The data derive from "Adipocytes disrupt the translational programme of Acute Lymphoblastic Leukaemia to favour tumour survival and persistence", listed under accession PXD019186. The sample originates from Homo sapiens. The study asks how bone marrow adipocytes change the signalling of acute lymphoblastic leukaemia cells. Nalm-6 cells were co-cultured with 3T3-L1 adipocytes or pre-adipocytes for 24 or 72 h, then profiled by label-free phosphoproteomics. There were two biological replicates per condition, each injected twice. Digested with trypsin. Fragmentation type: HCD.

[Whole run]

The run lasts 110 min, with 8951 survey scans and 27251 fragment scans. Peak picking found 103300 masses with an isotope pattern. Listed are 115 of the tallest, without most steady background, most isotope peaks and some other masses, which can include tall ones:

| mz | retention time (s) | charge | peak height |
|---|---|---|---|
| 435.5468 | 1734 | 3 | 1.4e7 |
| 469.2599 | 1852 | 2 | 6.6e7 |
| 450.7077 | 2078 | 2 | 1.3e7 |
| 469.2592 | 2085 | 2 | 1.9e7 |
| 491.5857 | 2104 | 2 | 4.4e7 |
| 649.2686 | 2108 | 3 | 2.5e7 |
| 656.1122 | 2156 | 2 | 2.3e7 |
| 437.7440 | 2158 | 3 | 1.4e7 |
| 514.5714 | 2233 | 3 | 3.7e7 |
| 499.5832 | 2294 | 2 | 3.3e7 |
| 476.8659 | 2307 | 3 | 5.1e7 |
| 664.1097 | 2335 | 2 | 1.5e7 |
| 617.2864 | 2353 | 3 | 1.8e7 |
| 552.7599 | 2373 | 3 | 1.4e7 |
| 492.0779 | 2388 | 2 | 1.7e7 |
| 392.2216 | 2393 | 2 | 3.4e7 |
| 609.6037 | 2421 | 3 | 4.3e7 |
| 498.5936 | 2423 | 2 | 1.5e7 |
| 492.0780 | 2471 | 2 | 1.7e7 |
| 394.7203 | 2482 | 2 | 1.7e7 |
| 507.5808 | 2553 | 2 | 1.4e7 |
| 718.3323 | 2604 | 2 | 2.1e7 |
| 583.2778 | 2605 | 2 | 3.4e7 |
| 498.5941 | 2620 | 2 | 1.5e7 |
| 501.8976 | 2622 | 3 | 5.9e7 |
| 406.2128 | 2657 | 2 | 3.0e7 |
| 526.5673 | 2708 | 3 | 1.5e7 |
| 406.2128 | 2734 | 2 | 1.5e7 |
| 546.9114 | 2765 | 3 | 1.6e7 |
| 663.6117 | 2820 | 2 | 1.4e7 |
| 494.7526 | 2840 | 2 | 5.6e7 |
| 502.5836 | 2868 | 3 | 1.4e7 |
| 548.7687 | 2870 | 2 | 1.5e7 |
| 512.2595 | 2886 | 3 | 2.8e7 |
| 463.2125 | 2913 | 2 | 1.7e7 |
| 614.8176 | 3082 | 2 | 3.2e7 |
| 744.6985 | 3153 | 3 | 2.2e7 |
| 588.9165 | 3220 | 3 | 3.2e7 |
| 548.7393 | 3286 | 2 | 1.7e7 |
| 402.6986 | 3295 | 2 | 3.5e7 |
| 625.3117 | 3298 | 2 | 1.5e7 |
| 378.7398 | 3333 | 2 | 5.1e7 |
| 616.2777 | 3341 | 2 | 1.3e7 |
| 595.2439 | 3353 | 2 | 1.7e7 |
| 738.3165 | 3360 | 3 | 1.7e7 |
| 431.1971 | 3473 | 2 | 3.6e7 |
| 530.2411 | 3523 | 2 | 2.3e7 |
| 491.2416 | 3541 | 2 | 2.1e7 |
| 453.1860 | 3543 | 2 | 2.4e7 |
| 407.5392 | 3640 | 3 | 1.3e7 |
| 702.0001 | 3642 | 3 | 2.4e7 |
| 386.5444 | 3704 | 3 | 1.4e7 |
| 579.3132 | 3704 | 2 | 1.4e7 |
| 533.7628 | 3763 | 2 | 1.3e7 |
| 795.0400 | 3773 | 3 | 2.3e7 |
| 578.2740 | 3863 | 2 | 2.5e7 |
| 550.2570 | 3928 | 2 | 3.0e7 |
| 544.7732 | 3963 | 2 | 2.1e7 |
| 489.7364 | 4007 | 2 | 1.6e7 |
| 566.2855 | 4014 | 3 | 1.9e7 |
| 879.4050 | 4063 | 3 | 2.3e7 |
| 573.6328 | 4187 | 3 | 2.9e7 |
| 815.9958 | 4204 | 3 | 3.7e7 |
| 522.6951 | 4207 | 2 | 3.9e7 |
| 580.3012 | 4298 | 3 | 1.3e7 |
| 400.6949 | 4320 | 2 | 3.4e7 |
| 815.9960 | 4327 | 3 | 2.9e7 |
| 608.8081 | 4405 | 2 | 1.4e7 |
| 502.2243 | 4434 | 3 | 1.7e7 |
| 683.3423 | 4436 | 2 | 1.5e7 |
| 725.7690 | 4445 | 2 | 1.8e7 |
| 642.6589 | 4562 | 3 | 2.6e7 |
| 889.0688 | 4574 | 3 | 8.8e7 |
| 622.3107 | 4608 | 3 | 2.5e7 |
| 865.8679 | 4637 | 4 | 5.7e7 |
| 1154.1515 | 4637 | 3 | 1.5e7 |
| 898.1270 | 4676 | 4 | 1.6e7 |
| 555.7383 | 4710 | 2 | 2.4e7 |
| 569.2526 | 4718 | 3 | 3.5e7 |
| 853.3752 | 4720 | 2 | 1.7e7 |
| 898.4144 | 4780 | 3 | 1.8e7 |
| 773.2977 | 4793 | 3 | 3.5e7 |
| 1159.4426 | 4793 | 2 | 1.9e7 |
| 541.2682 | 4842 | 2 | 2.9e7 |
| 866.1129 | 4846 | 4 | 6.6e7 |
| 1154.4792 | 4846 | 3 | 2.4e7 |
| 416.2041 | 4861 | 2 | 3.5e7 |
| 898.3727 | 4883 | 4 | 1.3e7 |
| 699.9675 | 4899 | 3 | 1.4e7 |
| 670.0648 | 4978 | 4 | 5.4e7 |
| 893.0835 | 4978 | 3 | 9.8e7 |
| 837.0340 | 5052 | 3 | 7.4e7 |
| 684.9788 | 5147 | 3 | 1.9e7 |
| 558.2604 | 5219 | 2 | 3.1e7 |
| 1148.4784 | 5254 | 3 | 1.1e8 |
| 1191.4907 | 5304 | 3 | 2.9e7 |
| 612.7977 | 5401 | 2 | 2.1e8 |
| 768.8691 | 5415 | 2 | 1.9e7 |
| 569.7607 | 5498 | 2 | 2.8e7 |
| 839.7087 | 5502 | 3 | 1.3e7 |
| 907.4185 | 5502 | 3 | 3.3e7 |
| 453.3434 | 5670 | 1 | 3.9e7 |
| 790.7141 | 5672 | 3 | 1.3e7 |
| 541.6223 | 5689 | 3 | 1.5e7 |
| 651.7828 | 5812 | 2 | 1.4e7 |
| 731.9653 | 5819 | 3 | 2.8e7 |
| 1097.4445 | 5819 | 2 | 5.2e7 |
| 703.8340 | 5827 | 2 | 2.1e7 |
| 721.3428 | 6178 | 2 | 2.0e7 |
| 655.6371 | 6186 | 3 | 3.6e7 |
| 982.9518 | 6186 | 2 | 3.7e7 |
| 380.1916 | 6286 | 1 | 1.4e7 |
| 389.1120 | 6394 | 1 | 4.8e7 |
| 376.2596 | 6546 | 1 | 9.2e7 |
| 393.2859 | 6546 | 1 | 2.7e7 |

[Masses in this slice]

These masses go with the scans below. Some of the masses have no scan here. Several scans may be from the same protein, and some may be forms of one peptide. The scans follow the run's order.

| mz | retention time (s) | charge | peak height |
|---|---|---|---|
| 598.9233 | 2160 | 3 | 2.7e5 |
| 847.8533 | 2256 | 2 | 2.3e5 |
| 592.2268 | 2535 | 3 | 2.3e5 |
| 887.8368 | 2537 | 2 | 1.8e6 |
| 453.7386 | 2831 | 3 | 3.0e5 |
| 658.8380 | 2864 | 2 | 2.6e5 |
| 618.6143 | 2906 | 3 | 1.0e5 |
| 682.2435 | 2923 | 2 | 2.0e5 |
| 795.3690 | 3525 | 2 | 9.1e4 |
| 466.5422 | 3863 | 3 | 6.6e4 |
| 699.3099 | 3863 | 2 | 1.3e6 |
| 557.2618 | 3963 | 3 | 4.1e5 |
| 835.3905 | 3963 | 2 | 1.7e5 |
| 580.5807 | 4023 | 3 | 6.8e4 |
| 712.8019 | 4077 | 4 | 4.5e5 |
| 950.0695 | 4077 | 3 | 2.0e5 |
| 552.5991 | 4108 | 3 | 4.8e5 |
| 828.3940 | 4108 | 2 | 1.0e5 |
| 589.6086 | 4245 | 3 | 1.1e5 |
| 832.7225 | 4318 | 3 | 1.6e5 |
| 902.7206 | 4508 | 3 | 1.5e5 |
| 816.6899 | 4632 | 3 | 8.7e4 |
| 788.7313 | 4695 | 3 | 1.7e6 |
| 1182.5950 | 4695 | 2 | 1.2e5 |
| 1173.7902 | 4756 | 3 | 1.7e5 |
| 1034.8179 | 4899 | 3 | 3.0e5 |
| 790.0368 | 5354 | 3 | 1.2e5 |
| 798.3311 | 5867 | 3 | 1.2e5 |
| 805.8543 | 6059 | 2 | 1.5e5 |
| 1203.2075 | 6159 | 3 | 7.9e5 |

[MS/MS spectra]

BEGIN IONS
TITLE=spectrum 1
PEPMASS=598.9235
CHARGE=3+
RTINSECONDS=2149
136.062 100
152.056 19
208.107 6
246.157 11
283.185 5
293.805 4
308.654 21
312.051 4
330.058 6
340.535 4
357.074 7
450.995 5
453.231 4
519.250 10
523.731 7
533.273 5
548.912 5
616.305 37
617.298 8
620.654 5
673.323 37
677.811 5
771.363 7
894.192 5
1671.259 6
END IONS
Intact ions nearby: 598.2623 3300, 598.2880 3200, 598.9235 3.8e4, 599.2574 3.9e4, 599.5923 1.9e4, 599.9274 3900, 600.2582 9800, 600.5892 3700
Fragment annotation: y_2 at 246.157; y_5 at 519.250; y_6 at 616.305; y_6 2+ at 308.654; y_7 at 673.323; b_7 at 771.363
Possible identities:
1) GPHHLDNSS[Phospho]PGPGSEAR	60%
2) GPHHLDNS[Phospho]SPGPGSEAR	30%

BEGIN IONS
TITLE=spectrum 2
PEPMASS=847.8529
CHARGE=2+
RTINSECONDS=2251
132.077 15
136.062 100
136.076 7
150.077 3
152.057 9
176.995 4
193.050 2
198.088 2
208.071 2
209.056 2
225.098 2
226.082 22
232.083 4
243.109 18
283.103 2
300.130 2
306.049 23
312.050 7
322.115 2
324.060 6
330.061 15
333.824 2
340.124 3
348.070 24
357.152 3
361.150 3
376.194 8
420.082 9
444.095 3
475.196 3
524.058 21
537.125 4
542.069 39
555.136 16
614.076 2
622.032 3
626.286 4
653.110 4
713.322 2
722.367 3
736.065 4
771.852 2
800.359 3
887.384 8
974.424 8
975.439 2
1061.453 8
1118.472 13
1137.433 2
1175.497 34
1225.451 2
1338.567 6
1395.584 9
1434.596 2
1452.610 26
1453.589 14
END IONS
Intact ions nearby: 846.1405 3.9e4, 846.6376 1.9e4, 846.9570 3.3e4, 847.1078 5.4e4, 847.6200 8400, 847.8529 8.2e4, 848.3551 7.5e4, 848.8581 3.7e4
Fragment annotation: y_4 at 376.194; y_6 at 626.286; y_7 at 713.322; y_8 at 800.359; y_9 at 887.384; y_10 at 974.424; y_11 at 1061.453; y_12 at 1118.472; y_13 at 1175.497; y_14 at 1338.567; y_15 at 1395.584; y_16 at 1452.610; b_2 at 243.109; b_3 at 300.130; b_4 at 357.152; y_16-H2O at 1434.596; b_2-H2O at 225.098; b_2-NH3 at 226.082; b_3-NH3 at 283.103; b_4-NH3 at 340.124; Y immonium at 136.076
Possible identities:
1) NQGGYGGSSSSSSYGSGR	99%

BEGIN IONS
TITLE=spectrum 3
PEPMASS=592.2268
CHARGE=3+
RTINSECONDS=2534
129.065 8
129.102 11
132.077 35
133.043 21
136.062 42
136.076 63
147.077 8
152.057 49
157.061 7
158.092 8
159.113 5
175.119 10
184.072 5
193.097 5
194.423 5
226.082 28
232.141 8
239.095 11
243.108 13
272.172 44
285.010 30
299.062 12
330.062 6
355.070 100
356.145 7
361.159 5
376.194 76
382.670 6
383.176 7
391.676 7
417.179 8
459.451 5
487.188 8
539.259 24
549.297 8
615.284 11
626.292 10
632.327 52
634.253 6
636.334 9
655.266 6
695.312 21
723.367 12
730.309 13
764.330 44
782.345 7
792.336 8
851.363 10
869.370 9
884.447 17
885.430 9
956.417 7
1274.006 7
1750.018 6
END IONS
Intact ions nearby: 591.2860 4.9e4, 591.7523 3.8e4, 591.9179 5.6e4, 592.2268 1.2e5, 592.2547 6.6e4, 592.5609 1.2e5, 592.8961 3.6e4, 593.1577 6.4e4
Compared with scan 2, this peptide measures about 79.97 Da heavier. The peaks in common include scan 2's b_2, y_4 and y_6.
Fragment annotation: y_1 at 175.119; y_2 at 232.141; y_4 at 376.194; y_5 at 539.259; y_6 at 626.292; b_2 at 243.108; b_7 at 634.253; y_1-NH3 at 158.092; y_7-H3PO4 at 695.312; y_8-H3PO4 at 782.345; y_8-H3PO4 2+ at 391.676; y_9-H3PO4 at 869.370; y_10-H3PO4 at 956.417; b_2-NH3 at 226.082; Y immonium at 136.076
Possible identities:
1) NQGGYGGSSSSS[Phospho]SYGSGR	85%
2) NQGGYGGSSSS[Phospho]SSYGSGR	5%

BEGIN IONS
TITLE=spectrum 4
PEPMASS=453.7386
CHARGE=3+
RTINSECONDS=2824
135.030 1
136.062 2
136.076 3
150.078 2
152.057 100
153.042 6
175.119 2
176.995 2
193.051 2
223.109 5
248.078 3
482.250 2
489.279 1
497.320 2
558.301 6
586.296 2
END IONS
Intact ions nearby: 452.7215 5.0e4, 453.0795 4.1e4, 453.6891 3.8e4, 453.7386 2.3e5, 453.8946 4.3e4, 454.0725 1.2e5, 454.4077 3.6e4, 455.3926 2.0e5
Fragment annotation: nothing assigned
Possible identities: unidentified

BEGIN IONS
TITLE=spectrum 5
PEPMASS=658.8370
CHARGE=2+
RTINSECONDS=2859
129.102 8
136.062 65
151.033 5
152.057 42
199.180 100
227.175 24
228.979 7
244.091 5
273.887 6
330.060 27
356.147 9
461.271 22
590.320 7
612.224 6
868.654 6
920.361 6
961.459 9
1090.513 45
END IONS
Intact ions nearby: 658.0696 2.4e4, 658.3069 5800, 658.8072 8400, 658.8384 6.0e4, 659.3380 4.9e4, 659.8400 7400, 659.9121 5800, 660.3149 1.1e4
Fragment annotation: y_4 at 461.271; y_5 at 590.320; y_8 at 961.459; y_9 at 1090.513; b_2 at 227.175; y_1-H2O at 129.102; a_2 at 199.180; int(DQ) at 244.091
Possible identities:
1) IIEDQQESLNK	90%

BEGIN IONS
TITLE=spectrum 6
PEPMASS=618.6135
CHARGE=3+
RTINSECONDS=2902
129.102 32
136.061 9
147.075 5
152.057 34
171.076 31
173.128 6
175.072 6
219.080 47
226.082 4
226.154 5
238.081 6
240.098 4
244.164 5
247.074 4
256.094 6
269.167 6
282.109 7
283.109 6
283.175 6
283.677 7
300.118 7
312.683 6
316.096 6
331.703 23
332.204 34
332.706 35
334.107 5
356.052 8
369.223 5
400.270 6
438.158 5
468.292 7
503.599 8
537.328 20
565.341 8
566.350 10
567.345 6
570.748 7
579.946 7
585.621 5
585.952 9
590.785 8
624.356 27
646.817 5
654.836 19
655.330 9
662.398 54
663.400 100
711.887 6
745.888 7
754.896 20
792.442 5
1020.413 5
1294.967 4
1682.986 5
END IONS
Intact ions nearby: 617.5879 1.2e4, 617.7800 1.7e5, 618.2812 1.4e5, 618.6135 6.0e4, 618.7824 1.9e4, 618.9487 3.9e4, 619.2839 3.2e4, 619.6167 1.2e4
Fragment annotation: y_2 at 244.164; y_3 at 400.270; y_4 at 537.328; y_4 2+ at 269.167; y_5 at 624.356; y_5 2+ at 312.683; y_6 2+ at 369.223; b_2 at 247.074; b_3 at 334.107; y_1-H2O at 129.102; y_2-H2O at 226.154; y_11-H3PO4 2+ at 590.785; y_12-H3PO4 2+ at 654.836; y_14-H3PO4 2+ at 754.896; b_3-H2O at 316.096; a_2 at 219.080; prec-H3PO4 3+ at 585.621; prec-H3PO4 3+ isotope at 585.952
Possible identities:
1) DMSLKDS[Phospho]GSDLSHRPK picked at isotope +1	50%
2) DMSLKDSGS[Phospho]DLSHRPK picked at isotope +1	50%

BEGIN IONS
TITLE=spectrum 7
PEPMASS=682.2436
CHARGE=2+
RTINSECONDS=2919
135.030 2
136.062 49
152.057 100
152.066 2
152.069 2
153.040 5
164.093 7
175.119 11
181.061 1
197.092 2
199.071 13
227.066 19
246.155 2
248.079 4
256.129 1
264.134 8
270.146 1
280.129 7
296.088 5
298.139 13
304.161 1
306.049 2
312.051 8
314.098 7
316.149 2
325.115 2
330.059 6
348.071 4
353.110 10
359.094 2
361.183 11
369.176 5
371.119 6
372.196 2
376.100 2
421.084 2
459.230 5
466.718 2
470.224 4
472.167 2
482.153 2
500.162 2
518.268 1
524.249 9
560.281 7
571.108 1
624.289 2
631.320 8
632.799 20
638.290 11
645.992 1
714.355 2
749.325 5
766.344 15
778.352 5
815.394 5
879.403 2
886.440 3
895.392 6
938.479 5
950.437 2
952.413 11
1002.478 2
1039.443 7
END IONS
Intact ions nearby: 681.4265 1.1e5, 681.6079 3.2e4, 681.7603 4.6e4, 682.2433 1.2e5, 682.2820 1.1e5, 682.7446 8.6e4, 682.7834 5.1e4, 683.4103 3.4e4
Fragment annotation: y_1 at 175.119; y_2 at 304.161; y_3 at 361.183; y_4 at 524.249; y_5 at 638.290; y_6 at 766.344; y_7 at 895.392; y_8 at 952.413; y_9 at 1039.443; y_6-NH3 at 749.325; b_2-H3PO4 at 227.066; b_3-H3PO4 at 314.098; b_4-H3PO4 at 371.119; b_5-H3PO4 at 500.162
Possible identities:
1) [Acetyl]-S[Phospho]DSGEQNYGER	98%

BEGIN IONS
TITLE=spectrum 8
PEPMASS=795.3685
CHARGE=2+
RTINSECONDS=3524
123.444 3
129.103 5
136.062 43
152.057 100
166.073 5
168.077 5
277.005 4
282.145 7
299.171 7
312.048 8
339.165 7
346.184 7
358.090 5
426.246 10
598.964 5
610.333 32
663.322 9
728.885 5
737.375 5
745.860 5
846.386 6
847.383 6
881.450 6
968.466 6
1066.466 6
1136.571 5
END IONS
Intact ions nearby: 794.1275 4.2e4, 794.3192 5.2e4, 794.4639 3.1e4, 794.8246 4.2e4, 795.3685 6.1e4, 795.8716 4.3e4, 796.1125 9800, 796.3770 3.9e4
Fragment annotation: y_4 at 426.246; y_6 at 610.333; y_10 at 1066.466; b_3 at 299.171; y_9-H3PO4 at 881.450; y_10-H3PO4 at 968.466; y_12-H3PO4 at 1136.571; b_2-H2O at 168.077; b_3-NH3 at 282.145; b_4-NH3 at 339.165
Possible identities:
1) QGLGPASTTS[Phospho]PSPGPR	70%
2) QGLGPASTT[Phospho]SPSPGPR	10%
3) QGLGPAST[Phospho]TSPSPGPR	10%

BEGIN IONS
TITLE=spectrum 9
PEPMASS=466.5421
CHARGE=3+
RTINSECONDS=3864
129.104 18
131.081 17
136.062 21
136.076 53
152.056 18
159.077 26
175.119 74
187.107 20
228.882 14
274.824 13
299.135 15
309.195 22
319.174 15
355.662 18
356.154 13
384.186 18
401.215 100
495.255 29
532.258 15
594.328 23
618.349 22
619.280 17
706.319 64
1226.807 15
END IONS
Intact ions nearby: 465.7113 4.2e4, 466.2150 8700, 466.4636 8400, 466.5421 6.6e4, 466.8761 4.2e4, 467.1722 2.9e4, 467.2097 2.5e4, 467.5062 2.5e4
Fragment annotation: y_1 at 175.119; y_3 at 401.215; y_4 at 532.258; y_6 at 706.319; b_2 at 159.077; y_3-NH3 at 384.186; b_4-H3PO4 at 299.135; b_6-H3PO4 at 495.255; b_7-H3PO4 at 594.328; a_2 at 131.081; int(VS) at 187.107
Possible identities:
1) SAAS[Phospho]PVVSSMPER	95%

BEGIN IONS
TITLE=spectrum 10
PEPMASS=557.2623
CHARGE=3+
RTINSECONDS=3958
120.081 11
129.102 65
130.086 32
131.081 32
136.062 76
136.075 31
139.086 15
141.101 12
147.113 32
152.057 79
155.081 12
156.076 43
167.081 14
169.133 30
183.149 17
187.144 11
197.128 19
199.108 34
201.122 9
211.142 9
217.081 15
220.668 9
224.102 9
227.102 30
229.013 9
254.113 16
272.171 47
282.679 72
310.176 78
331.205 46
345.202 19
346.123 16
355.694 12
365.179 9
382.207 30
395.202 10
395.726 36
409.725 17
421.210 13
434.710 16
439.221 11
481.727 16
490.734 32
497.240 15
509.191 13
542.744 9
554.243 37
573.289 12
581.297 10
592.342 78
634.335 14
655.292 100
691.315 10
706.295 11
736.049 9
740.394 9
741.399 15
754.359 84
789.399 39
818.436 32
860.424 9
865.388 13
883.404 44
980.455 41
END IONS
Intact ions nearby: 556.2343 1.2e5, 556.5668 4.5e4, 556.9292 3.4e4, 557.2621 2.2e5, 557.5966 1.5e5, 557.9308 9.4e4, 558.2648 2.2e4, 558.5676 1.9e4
Fragment annotation: y_1 at 147.113; y_2 at 310.176; y_3 at 439.221; y_4 at 554.243; y_5 at 655.292; y_6 at 754.359; y_7 at 883.404; y_8 at 980.455; y_8 2+ at 490.734; y_1-H2O at 129.102; y_1-NH3 at 130.086; y_3-H2O at 421.210; y_7-H2O at 865.388; y_8-H2O 2+ at 481.727; b_2-H3PO4 at 167.081; b_3-H3PO4 at 254.113; b_4-H3PO4 at 382.207; b_6-H3PO4 at 592.342; b_7-H3PO4 2+ at 345.202; b_8-H3PO4 at 818.436; b_8-H3PO4 2+ at 409.725; int(PL-CO) at 183.149; int(PE-CO) at 199.108; int(VT) at 201.122; int(PL) at 211.142; int(TD) at 217.081; int(PE) at 227.102; int(TDE) at 346.123; Y immonium at 136.075
Possible identities:
1) S[Phospho]PSKPLPEVTDEYK	98%

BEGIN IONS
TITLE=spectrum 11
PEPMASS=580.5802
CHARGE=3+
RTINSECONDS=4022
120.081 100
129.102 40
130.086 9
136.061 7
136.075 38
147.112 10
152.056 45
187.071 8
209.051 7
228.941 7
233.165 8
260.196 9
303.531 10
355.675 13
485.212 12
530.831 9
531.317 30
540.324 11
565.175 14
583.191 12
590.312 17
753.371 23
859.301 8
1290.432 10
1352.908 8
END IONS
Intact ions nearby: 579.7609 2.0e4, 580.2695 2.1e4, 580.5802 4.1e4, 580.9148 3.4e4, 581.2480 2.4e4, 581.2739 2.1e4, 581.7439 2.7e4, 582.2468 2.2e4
Fragment annotation: y_1 at 147.112; y_2 at 260.196; y_5 at 590.312; y_6 at 753.371; b_5 at 583.191; b_7 at 859.301; y_1-H2O at 129.102; y_1-NH3 at 130.086; b_5-H3PO4 at 485.212; b_5-H2O at 565.175; F immonium at 120.081; Y immonium at 136.075
Possible identities:
1) RDS[Phospho]GSFEQYSENIK	80%
2) RDSGS[Phospho]FEQYSENIK	5%

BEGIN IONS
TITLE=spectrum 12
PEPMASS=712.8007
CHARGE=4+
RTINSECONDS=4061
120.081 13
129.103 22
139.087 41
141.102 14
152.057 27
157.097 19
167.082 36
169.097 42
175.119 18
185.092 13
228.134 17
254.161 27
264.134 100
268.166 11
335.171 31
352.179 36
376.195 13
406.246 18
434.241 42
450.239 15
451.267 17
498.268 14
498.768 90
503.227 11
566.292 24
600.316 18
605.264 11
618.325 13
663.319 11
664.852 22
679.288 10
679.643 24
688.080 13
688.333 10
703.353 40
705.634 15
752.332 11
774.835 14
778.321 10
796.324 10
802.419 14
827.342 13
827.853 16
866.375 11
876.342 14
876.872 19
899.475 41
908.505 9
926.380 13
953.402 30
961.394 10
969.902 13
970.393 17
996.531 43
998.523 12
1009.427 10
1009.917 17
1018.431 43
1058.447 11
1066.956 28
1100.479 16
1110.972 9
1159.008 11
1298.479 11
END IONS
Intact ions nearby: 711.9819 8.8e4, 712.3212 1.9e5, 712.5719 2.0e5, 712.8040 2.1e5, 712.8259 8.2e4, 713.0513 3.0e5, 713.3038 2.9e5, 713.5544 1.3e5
Fragment annotation: y_1 at 175.119; y_3 at 376.195; y_5 at 605.264; y_6 at 752.332; y_7 at 866.375; y_8 at 953.402; y_9 at 1100.479; y_13 2+ at 774.835; y_16 2+ at 926.380; y_17 2+ at 969.902; y_18 2+ at 1018.431; y_18 3+ at 679.288; y_19 2+ at 1066.956; y_21 2+ at 1159.008; y_17-NH3 2+ at 961.394; y_18-H2O 2+ at 1009.427; y_18-NH3 2+ at 1009.917; y_19-NH3 2+ at 1058.447; b_2-H3PO4 at 167.082; b_3-H3PO4 at 264.134; b_4-H3PO4 at 335.171; b_5-H3PO4 at 434.241; b_7-H3PO4 at 618.325; b_10-H3PO4 at 899.475; int(PA-CO) at 141.102; int(PS-CO) at 157.097; int(PA) at 169.097; int(PS) at 185.092; int(PAV) at 268.166; F immonium at 120.081
Possible identities:
1) S[Phospho]PPAVPSPPSSTDHSSHFSNFNDNSR	85%
2) SPPAVPS[Phospho]PPSSTDHSSHFSNFNDNSR	5%

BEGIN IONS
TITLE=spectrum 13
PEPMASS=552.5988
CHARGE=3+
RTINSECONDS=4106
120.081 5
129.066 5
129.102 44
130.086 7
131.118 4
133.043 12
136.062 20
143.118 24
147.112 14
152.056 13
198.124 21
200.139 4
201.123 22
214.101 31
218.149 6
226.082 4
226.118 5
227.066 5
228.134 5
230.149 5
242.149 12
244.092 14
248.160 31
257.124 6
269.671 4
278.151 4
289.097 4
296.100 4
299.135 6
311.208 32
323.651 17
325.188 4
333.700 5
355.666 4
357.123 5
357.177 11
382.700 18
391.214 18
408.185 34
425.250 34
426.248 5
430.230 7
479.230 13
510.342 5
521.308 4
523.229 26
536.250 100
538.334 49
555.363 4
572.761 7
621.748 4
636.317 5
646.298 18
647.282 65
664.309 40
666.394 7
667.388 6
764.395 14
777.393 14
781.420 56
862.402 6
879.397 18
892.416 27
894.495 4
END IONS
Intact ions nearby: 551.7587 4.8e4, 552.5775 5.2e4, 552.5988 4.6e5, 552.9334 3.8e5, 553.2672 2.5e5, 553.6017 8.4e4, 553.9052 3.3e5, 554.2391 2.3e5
Fragment annotation: y_1 at 147.112; y_2 at 248.160; y_3 at 408.185; y_4 at 479.230; y_5 at 536.250; y_6 at 664.309; y_7 at 777.393; y_8 at 892.416; b_2 at 296.100; b_4 at 523.229; b_5 at 636.317; b_7 at 879.397; y_1-H2O at 129.102; y_1-NH3 at 130.086; y_2-H2O at 230.149; y_6-H2O at 646.298; y_6-NH3 at 647.282; y_6-H2O 2+ at 323.651; b_2-H3PO4 at 198.124; b_3-H3PO4 at 311.208; b_4-H3PO4 at 425.250; b_5-H3PO4 at 538.334; b_5-H3PO4 2+ at 269.671; b_6-H3PO4 at 666.394; b_6-H3PO4 2+ at 333.700; b_7-H3PO4 at 781.420; b_7-H3PO4 2+ at 391.214; b_8-H3PO4 at 894.495; int(GA) at 129.066; int(IN-CO) at 200.139; int(IN) at 228.134; int(LQ) at 242.149; int(QD) at 244.092; int(QGA) at 257.124; int(GAC[Carbamidomethyl]) at 289.097; int(LQD) at 357.177; C(cam) immonium at 133.043
Possible identities:
1) S[Phospho]KINLQDLQGAC[Carbamidomethyl]TK	99%

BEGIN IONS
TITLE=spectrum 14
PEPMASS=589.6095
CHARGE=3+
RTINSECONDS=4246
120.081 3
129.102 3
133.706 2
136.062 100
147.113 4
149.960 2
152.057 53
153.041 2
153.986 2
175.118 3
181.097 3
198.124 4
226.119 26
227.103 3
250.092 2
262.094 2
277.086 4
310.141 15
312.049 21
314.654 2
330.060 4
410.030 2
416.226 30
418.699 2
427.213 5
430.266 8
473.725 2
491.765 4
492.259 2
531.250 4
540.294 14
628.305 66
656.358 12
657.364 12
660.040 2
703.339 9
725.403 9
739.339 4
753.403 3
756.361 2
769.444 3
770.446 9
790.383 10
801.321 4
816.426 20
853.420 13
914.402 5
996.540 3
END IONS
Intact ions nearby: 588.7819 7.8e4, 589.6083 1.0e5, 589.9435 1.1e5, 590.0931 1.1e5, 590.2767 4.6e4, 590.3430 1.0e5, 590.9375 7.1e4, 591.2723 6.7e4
Fragment annotation: y_1 at 175.118; y_4 at 416.226; y_5 at 531.250; y_6 at 628.305; y_6 2+ at 314.654; y_7 at 756.361; y_8 at 853.420; y_8 2+ at 427.213; b_6 at 801.321; b_7 at 914.402; y_7-NH3 at 739.339; y_8-NH3 2+ at 418.699; b_6-H3PO4 at 703.339; b_7-H3PO4 at 816.426; F immonium at 120.081
Possible identities:
1) KTQS[Phospho]FEIPQPDSGPR	55%
2) KT[Phospho]QSFEIPQPDSGPR	45%

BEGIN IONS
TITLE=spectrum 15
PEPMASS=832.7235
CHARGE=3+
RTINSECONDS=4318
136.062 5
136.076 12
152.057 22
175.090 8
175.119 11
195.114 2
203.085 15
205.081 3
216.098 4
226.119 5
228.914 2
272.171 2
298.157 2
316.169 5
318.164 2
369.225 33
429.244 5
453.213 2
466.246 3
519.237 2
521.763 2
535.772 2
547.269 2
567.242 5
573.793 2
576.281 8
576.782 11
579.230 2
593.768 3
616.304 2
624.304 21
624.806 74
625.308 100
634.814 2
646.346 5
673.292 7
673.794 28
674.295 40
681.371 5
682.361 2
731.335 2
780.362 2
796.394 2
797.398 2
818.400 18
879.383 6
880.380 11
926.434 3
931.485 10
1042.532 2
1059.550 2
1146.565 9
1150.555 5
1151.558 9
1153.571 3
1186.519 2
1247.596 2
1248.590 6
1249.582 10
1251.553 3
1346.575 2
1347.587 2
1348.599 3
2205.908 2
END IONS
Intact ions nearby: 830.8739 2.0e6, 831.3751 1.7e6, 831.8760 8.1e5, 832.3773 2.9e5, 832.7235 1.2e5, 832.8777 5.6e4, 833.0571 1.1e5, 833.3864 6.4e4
Fragment annotation: nothing assigned
Possible identities: none found

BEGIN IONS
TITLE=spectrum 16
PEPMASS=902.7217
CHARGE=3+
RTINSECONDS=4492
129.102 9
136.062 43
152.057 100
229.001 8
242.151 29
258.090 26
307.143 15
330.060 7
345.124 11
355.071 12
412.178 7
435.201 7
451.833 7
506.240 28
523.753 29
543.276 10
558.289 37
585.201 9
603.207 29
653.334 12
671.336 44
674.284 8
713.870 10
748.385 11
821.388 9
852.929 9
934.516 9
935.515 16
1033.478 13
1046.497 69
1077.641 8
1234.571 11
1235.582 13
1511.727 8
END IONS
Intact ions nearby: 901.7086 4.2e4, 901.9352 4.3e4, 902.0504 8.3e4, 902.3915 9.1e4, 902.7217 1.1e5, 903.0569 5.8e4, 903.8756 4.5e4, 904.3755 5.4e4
Fragment annotation: y_2 at 307.143; y_3 at 435.201; y_4 at 506.240; y_7 at 821.388; y_9 at 1046.497; y_9 2+ at 523.753; y_11 at 1234.571; y_1-H2O at 129.102; b_6-H3PO4 at 543.276; b_7-H3PO4 at 671.336; int(PC[Carbamidomethyl]S) at 345.124; int(PC[Carbamidomethyl]SEE) at 603.207; y_11 isotope at 1235.582
Possible identities:
1) ISSSS[Phospho]VQPC[Carbamidomethyl]SEEVSTPQDSLAQC[Carbamidomethyl]K picked at isotope +2	20%
2) IS[Phospho]SSSVQPC[Carbamidomethyl]SEEVSTPQDSLAQC[Carbamidomethyl]K picked at isotope +2	20%
3) ISSS[Phospho]SVQPC[Carbamidomethyl]SEEVSTPQDSLAQC[Carbamidomethyl]K picked at isotope +2	20%
4) ISS[Phospho]SSVQPC[Carbamidomethyl]SEEVSTPQDSLAQC[Carbamidomethyl]K picked at isotope +2	20%

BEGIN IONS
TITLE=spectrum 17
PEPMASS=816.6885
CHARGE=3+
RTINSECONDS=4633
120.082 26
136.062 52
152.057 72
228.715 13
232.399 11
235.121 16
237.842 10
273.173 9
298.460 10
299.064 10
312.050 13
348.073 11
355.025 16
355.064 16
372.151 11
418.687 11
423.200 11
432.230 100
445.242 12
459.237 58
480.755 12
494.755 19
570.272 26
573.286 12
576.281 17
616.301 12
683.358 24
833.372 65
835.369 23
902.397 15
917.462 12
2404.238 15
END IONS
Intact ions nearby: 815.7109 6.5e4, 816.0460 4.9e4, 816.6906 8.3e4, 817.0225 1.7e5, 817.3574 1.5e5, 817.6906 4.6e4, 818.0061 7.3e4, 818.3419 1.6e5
Fragment annotation: y_4 at 432.230; y_6 at 576.281; y_8 at 833.372; b_4 at 423.200; b_5 at 570.272; b_6 at 683.358; b_8 at 917.462; b_8 2+ at 459.237; b_9 2+ at 494.755; y_9-H3PO4 at 902.397; b_12-H2O 2+ at 616.301; int(PH) at 235.121; F immonium at 120.082
Possible identities:
1) DGLHFLPHASSSAQS[Phospho]PC[Carbamidomethyl]GSPGMK	60%
2) DGLHFLPHASSS[Phospho]AQSPC[Carbamidomethyl]GSPGMK	15%
3) DGLHFLPHASS[Phospho]SAQSPC[Carbamidomethyl]GSPGMK	5%

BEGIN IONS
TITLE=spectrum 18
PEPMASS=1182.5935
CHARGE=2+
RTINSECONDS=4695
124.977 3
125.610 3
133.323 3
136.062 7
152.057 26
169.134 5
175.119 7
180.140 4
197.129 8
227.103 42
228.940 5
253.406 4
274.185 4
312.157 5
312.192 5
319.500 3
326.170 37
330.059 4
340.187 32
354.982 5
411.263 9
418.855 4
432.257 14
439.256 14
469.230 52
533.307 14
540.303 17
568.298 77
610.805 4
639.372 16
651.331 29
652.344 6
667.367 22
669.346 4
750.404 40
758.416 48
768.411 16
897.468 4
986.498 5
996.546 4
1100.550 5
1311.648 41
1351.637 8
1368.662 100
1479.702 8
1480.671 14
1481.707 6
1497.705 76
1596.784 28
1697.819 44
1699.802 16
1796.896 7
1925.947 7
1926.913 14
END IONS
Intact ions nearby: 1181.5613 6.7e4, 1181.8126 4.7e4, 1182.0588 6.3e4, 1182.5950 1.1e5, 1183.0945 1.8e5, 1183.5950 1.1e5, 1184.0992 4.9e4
Fragment annotation: y_1 at 175.119; y_2 at 274.185; y_4 at 432.257; y_5 at 533.307; y_7 at 758.416; y_9 at 986.498; y_10 at 1100.550; y_12 at 1311.648; y_13 at 1368.662; y_14 at 1497.705; y_15 at 1596.784; y_16 at 1697.819; y_17 at 1796.896; y_18 at 1925.947; b_2 at 197.129; b_3 at 326.170; b_4 at 439.256; b_5 at 568.298; b_6 at 667.367; b_7 at 768.411; y_13-NH3 at 1351.637; y_14-H2O at 1479.702; y_14-NH3 at 1480.671; b_7-H2O at 750.404; a_2 at 169.134; a_4 at 411.263; a_5 at 540.303; a_6 at 639.372; int(PE) at 227.103; int(PEI) at 340.187; int(PEIE) at 469.230; int(PEIEVT) at 669.346
Possible identities:
1) VPEIEVTVEGPNNNNPQTSAVR	99%

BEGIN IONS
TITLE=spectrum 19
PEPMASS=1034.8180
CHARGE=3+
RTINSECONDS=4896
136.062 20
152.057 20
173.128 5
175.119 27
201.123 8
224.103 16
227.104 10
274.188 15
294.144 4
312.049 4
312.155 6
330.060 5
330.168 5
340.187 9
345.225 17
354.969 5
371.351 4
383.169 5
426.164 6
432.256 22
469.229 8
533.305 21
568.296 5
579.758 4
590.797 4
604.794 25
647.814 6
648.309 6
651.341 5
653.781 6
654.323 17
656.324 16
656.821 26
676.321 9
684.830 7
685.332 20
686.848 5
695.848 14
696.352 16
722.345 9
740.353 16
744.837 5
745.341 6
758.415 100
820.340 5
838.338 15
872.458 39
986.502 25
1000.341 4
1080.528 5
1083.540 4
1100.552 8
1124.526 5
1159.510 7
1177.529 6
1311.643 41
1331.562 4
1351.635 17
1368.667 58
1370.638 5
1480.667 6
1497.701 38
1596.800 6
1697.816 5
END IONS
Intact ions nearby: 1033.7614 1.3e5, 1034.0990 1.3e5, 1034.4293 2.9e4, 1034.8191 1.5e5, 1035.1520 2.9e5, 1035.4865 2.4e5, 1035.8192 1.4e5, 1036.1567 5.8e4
Compared with scan 18, the neutral mass is about 738.26 Da heavier. The peaks in common include that scan's y_4, y_5, y_7, y_9, y_10, y_12, y_13 and y_14.
Fragment annotation: y_1 at 175.119; y_2 at 274.188; y_3 at 345.225; y_4 at 432.256; y_5 at 533.305; y_7 at 758.415; y_8 at 872.458; y_9 at 986.502; y_10 at 1100.552; y_12 at 1311.643; y_12 2+ at 656.324; y_13 at 1368.667; y_13 2+ at 684.830; y_14 at 1497.701; y_20 2+ at 1124.526; y_12-NH3 2+ at 647.814; y_13-NH3 at 1351.635; y_13-NH3 2+ at 676.321; y_14-NH3 at 1480.667; b_3-H2O at 224.103; b_5-H2O at 426.164; b_8-H2O at 740.353; b_11-NH3 at 1080.528; b_12-H2O 2+ at 604.794; b_13-H2O 2+ at 654.323; b_14-H2O 2+ at 744.837; int(PE) at 227.104; int(PEI) at 340.187; int(GPNN) at 383.169; int(PEIE) at 469.229; int(PEIEV) at 568.296; y_12 2+ isotope at 656.821; b_14-H2O 2+ isotope at 745.341
Possible identities:
1) SPGSN[Deamidated]SKVPEIEVT[Phospho]VEGPNNNNPQTSAVR	60%
2) S[Phospho]PGSNSKVPEIEVTVEGPNNNNPQTSAVR picked at isotope +1	20%

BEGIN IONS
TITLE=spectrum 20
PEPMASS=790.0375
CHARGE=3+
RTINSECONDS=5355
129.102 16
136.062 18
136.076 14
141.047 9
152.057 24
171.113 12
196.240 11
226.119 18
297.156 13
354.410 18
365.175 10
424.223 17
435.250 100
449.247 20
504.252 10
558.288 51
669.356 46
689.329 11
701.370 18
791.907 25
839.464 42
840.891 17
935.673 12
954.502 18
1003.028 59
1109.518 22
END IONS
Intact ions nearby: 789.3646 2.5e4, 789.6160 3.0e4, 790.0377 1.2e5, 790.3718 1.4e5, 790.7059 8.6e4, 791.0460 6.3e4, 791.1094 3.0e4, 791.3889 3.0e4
Fragment annotation: y_5 at 558.288; y_8 at 839.464; b_3 at 226.119; b_4 at 297.156; y_1-H2O at 129.102
Possible identities:
1) GPAAPLT[Phospho]PGPQS[Phospho]PPTPLAPGQEK	30%
2) GPAAPLT[Phospho]PGPQSPPT[Phospho]PLAPGQEK	20%
3) GPAAPLTPGPQS[Phospho]PPT[Phospho]PLAPGQEK	10%

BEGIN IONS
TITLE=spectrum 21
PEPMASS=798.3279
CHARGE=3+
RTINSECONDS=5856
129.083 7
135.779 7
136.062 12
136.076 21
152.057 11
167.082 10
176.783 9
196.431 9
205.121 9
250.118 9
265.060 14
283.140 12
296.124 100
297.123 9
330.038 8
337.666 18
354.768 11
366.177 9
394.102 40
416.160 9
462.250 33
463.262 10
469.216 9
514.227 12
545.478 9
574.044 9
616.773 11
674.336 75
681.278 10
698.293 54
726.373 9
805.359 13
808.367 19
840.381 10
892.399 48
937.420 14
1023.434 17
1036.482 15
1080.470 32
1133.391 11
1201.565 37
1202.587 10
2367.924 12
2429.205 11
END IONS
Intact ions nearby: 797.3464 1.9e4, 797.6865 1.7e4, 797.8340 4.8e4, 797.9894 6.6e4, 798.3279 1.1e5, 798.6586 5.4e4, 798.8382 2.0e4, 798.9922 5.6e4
Fragment annotation: y_4 at 462.250; y_6 at 674.336; y_6 2+ at 337.666; y_7 at 805.359; y_8 at 892.399; y_9 at 1023.434; y_10 at 1080.470; b_4-H3PO4 at 416.160; b_7-H3PO4 at 698.293; int(PNA) at 283.140; Y immonium at 136.076
Possible identities:
1) NSMT[Phospho]PNAPYQQGMSMPDVMGR picked at isotope +1	65%
2) NS[Phospho]MTPNAPYQQGMSMPDVMGR picked at isotope +1	25%

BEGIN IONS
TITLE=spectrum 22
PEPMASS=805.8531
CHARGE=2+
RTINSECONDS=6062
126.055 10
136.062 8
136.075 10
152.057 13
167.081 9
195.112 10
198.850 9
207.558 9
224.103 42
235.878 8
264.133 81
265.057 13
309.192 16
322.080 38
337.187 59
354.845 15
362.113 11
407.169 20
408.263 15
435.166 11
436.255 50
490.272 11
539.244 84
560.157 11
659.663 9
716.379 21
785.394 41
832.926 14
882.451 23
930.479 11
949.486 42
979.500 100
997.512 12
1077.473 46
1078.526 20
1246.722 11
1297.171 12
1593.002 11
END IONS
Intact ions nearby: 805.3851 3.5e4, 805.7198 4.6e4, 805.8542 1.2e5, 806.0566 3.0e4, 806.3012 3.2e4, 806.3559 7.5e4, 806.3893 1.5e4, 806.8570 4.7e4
Fragment annotation: y_4 at 490.272; y_6 at 716.379; y_9 at 1077.473; y_9 2+ at 539.244; b_2 at 265.057; b_3 at 322.080; b_4 at 435.166; y_7-H3PO4 at 785.394; y_8-H3PO4 at 882.451; y_9-H3PO4 at 979.500; b_2-H3PO4 at 167.081; b_3-H3PO4 at 224.103; b_4-H3PO4 at 337.187; b_5-H3PO4 at 436.255; a_4 at 407.169; int(PP) at 195.112; int(PPS[Phospho]) at 362.113
Possible identities:
1) S[Phospho]PGLVPPS[Phospho]PEFAPR	99%

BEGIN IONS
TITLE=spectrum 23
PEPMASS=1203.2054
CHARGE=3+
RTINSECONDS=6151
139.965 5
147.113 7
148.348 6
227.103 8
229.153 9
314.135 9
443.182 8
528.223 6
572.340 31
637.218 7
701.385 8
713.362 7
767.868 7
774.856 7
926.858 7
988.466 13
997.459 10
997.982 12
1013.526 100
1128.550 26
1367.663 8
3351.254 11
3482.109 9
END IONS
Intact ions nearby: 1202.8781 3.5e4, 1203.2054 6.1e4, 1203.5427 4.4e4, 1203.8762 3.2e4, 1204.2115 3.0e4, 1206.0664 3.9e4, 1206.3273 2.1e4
Fragment annotation: y_1 at 147.113; y_6 at 572.340; y_7 at 701.385; y_10 at 1013.526; y_11 at 1128.550; b_5 at 528.223; y_20-H3PO4 2+ at 997.459; int(PE) at 227.103; int(PES) at 314.135
Possible identities:
1) EVDPSTGELQSLQMPESEGPS[Phospho]SLDPSQEGPTGLK picked at isotope +1	15%
2) EVDPSTGELQSLQMPESEGPSS[Phospho]LDPSQEGPTGLK picked at isotope +1	15%
3) EVDPSTGELQSLQMPES[Phospho]EGPSSLDPSQEGPTGLK picked at isotope +1	15%

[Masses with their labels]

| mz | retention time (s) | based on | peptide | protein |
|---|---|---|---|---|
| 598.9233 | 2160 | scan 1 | GPHHLDNSS[Phospho]PGPGSEAR (site uncertain) | ATXN2L |
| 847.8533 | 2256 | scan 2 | NQGGYGGSSSSSSYGSGR | HNRNPA1 (or a close relative) |
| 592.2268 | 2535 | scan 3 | NQGGYGGSSSSS[Phospho]SYGSGR (site uncertain) | HNRNPA1 (or a close relative) |
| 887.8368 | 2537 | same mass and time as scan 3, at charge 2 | NQGGYGGSSSSS[Phospho]SYGSGR (site uncertain) | HNRNPA1 (or a close relative) |
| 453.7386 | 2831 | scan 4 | not assigned | - |
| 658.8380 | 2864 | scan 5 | IIEDQQESLNK | SSB |
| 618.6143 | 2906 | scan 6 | DMSLKDS[Phospho]GSDLSHRPK picked at isotope +1 (site uncertain) | KAT7 |
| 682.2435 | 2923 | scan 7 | [Acetyl]-S[Phospho]DSGEQNYGER | TRA2B |
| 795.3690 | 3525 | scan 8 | QGLGPASTTS[Phospho]PSPGPR (site uncertain) | ARHGAP4 |
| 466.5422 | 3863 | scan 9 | SAAS[Phospho]PVVSSMPER | SON |
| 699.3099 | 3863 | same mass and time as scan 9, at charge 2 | SAAS[Phospho]PVVSSMPER | SON |
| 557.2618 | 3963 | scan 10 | S[Phospho]PSKPLPEVTDEYK | SSB |
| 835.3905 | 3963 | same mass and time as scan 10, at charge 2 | S[Phospho]PSKPLPEVTDEYK | SSB |
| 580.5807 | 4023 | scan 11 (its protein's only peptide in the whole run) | RDS[Phospho]GSFEQYSENIK (site uncertain) | ASPM (rests on one peptide) |
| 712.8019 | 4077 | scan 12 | S[Phospho]PPAVPSPPSSTDHSSHFSNFNDNSR (site uncertain) | HELZ |
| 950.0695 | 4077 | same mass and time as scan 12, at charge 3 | S[Phospho]PPAVPSPPSSTDHSSHFSNFNDNSR (site uncertain) | HELZ |
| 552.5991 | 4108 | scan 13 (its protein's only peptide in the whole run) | S[Phospho]KINLQDLQGAC[Carbamidomethyl]TK | HMGCR (rests on one peptide) |
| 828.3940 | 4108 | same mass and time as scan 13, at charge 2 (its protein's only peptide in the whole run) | S[Phospho]KINLQDLQGAC[Carbamidomethyl]TK | HMGCR (rests on one peptide) |
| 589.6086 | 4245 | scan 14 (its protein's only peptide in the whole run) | KTQS[Phospho]FEIPQPDSGPR (site uncertain) | PLEKHG4B (rests on one peptide) |
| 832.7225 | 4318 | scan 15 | not assigned | - |
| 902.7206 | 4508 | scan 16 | ISSSS[Phospho]VQPC[Carbamidomethyl]SEEVSTPQDSLAQC[Carbamidomethyl]K picked at isotope +2 (site uncertain) | HELZ |
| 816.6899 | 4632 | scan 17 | DGLHFLPHASSSAQS[Phospho]PC[Carbamidomethyl]GSPGMK (site uncertain) | CCDC88A |
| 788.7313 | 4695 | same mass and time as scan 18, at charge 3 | VPEIEVTVEGPNNNNPQTSAVR | GTF2I |
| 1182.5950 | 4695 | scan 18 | VPEIEVTVEGPNNNNPQTSAVR | GTF2I |
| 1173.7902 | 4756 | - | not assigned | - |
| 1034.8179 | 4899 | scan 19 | SPGSN[Deamidated]SKVPEIEVT[Phospho]VEGPNNNNPQTSAVR (modification uncertain) | GTF2I |
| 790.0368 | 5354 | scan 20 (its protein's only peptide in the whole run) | GPAAPLT[Phospho]PGPQS[Phospho]PPTPLAPGQEK (only a guess) | DEAF1, if the peptide is right (rests on one peptide) |
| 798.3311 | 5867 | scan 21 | NSMT[Phospho]PNAPYQQGMSMPDVMGR picked at isotope +1 (site uncertain) | ARID1B |
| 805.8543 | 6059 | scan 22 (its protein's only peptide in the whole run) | S[Phospho]PGLVPPS[Phospho]PEFAPR | ZNF768 (rests on one peptide) |
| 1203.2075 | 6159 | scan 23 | EVDPSTGELQSLQMPESEGPS[Phospho]SLDPSQEGPTGLK picked at isotope +1 (only a guess) | SQSTM1, if the peptide is right |

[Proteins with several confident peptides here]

- Scans 5 and 10: 2 peptides of Lupus La protein (SSB, P05455). These scans cover residues 92-105 and 318-328 of its 408 residues.
- Scans 12 and 16: 2 peptides of Probable helicase with zinc finger domain (HELZ, P42694). These scans cover residues 1614-1639 and 1762-1785 of its 1942 residues.
- Scans 18 and 19: 2 peptides of General transcription factor II-I (GTF2I, P78347). These scans cover residues 674-702 of its 998 residues.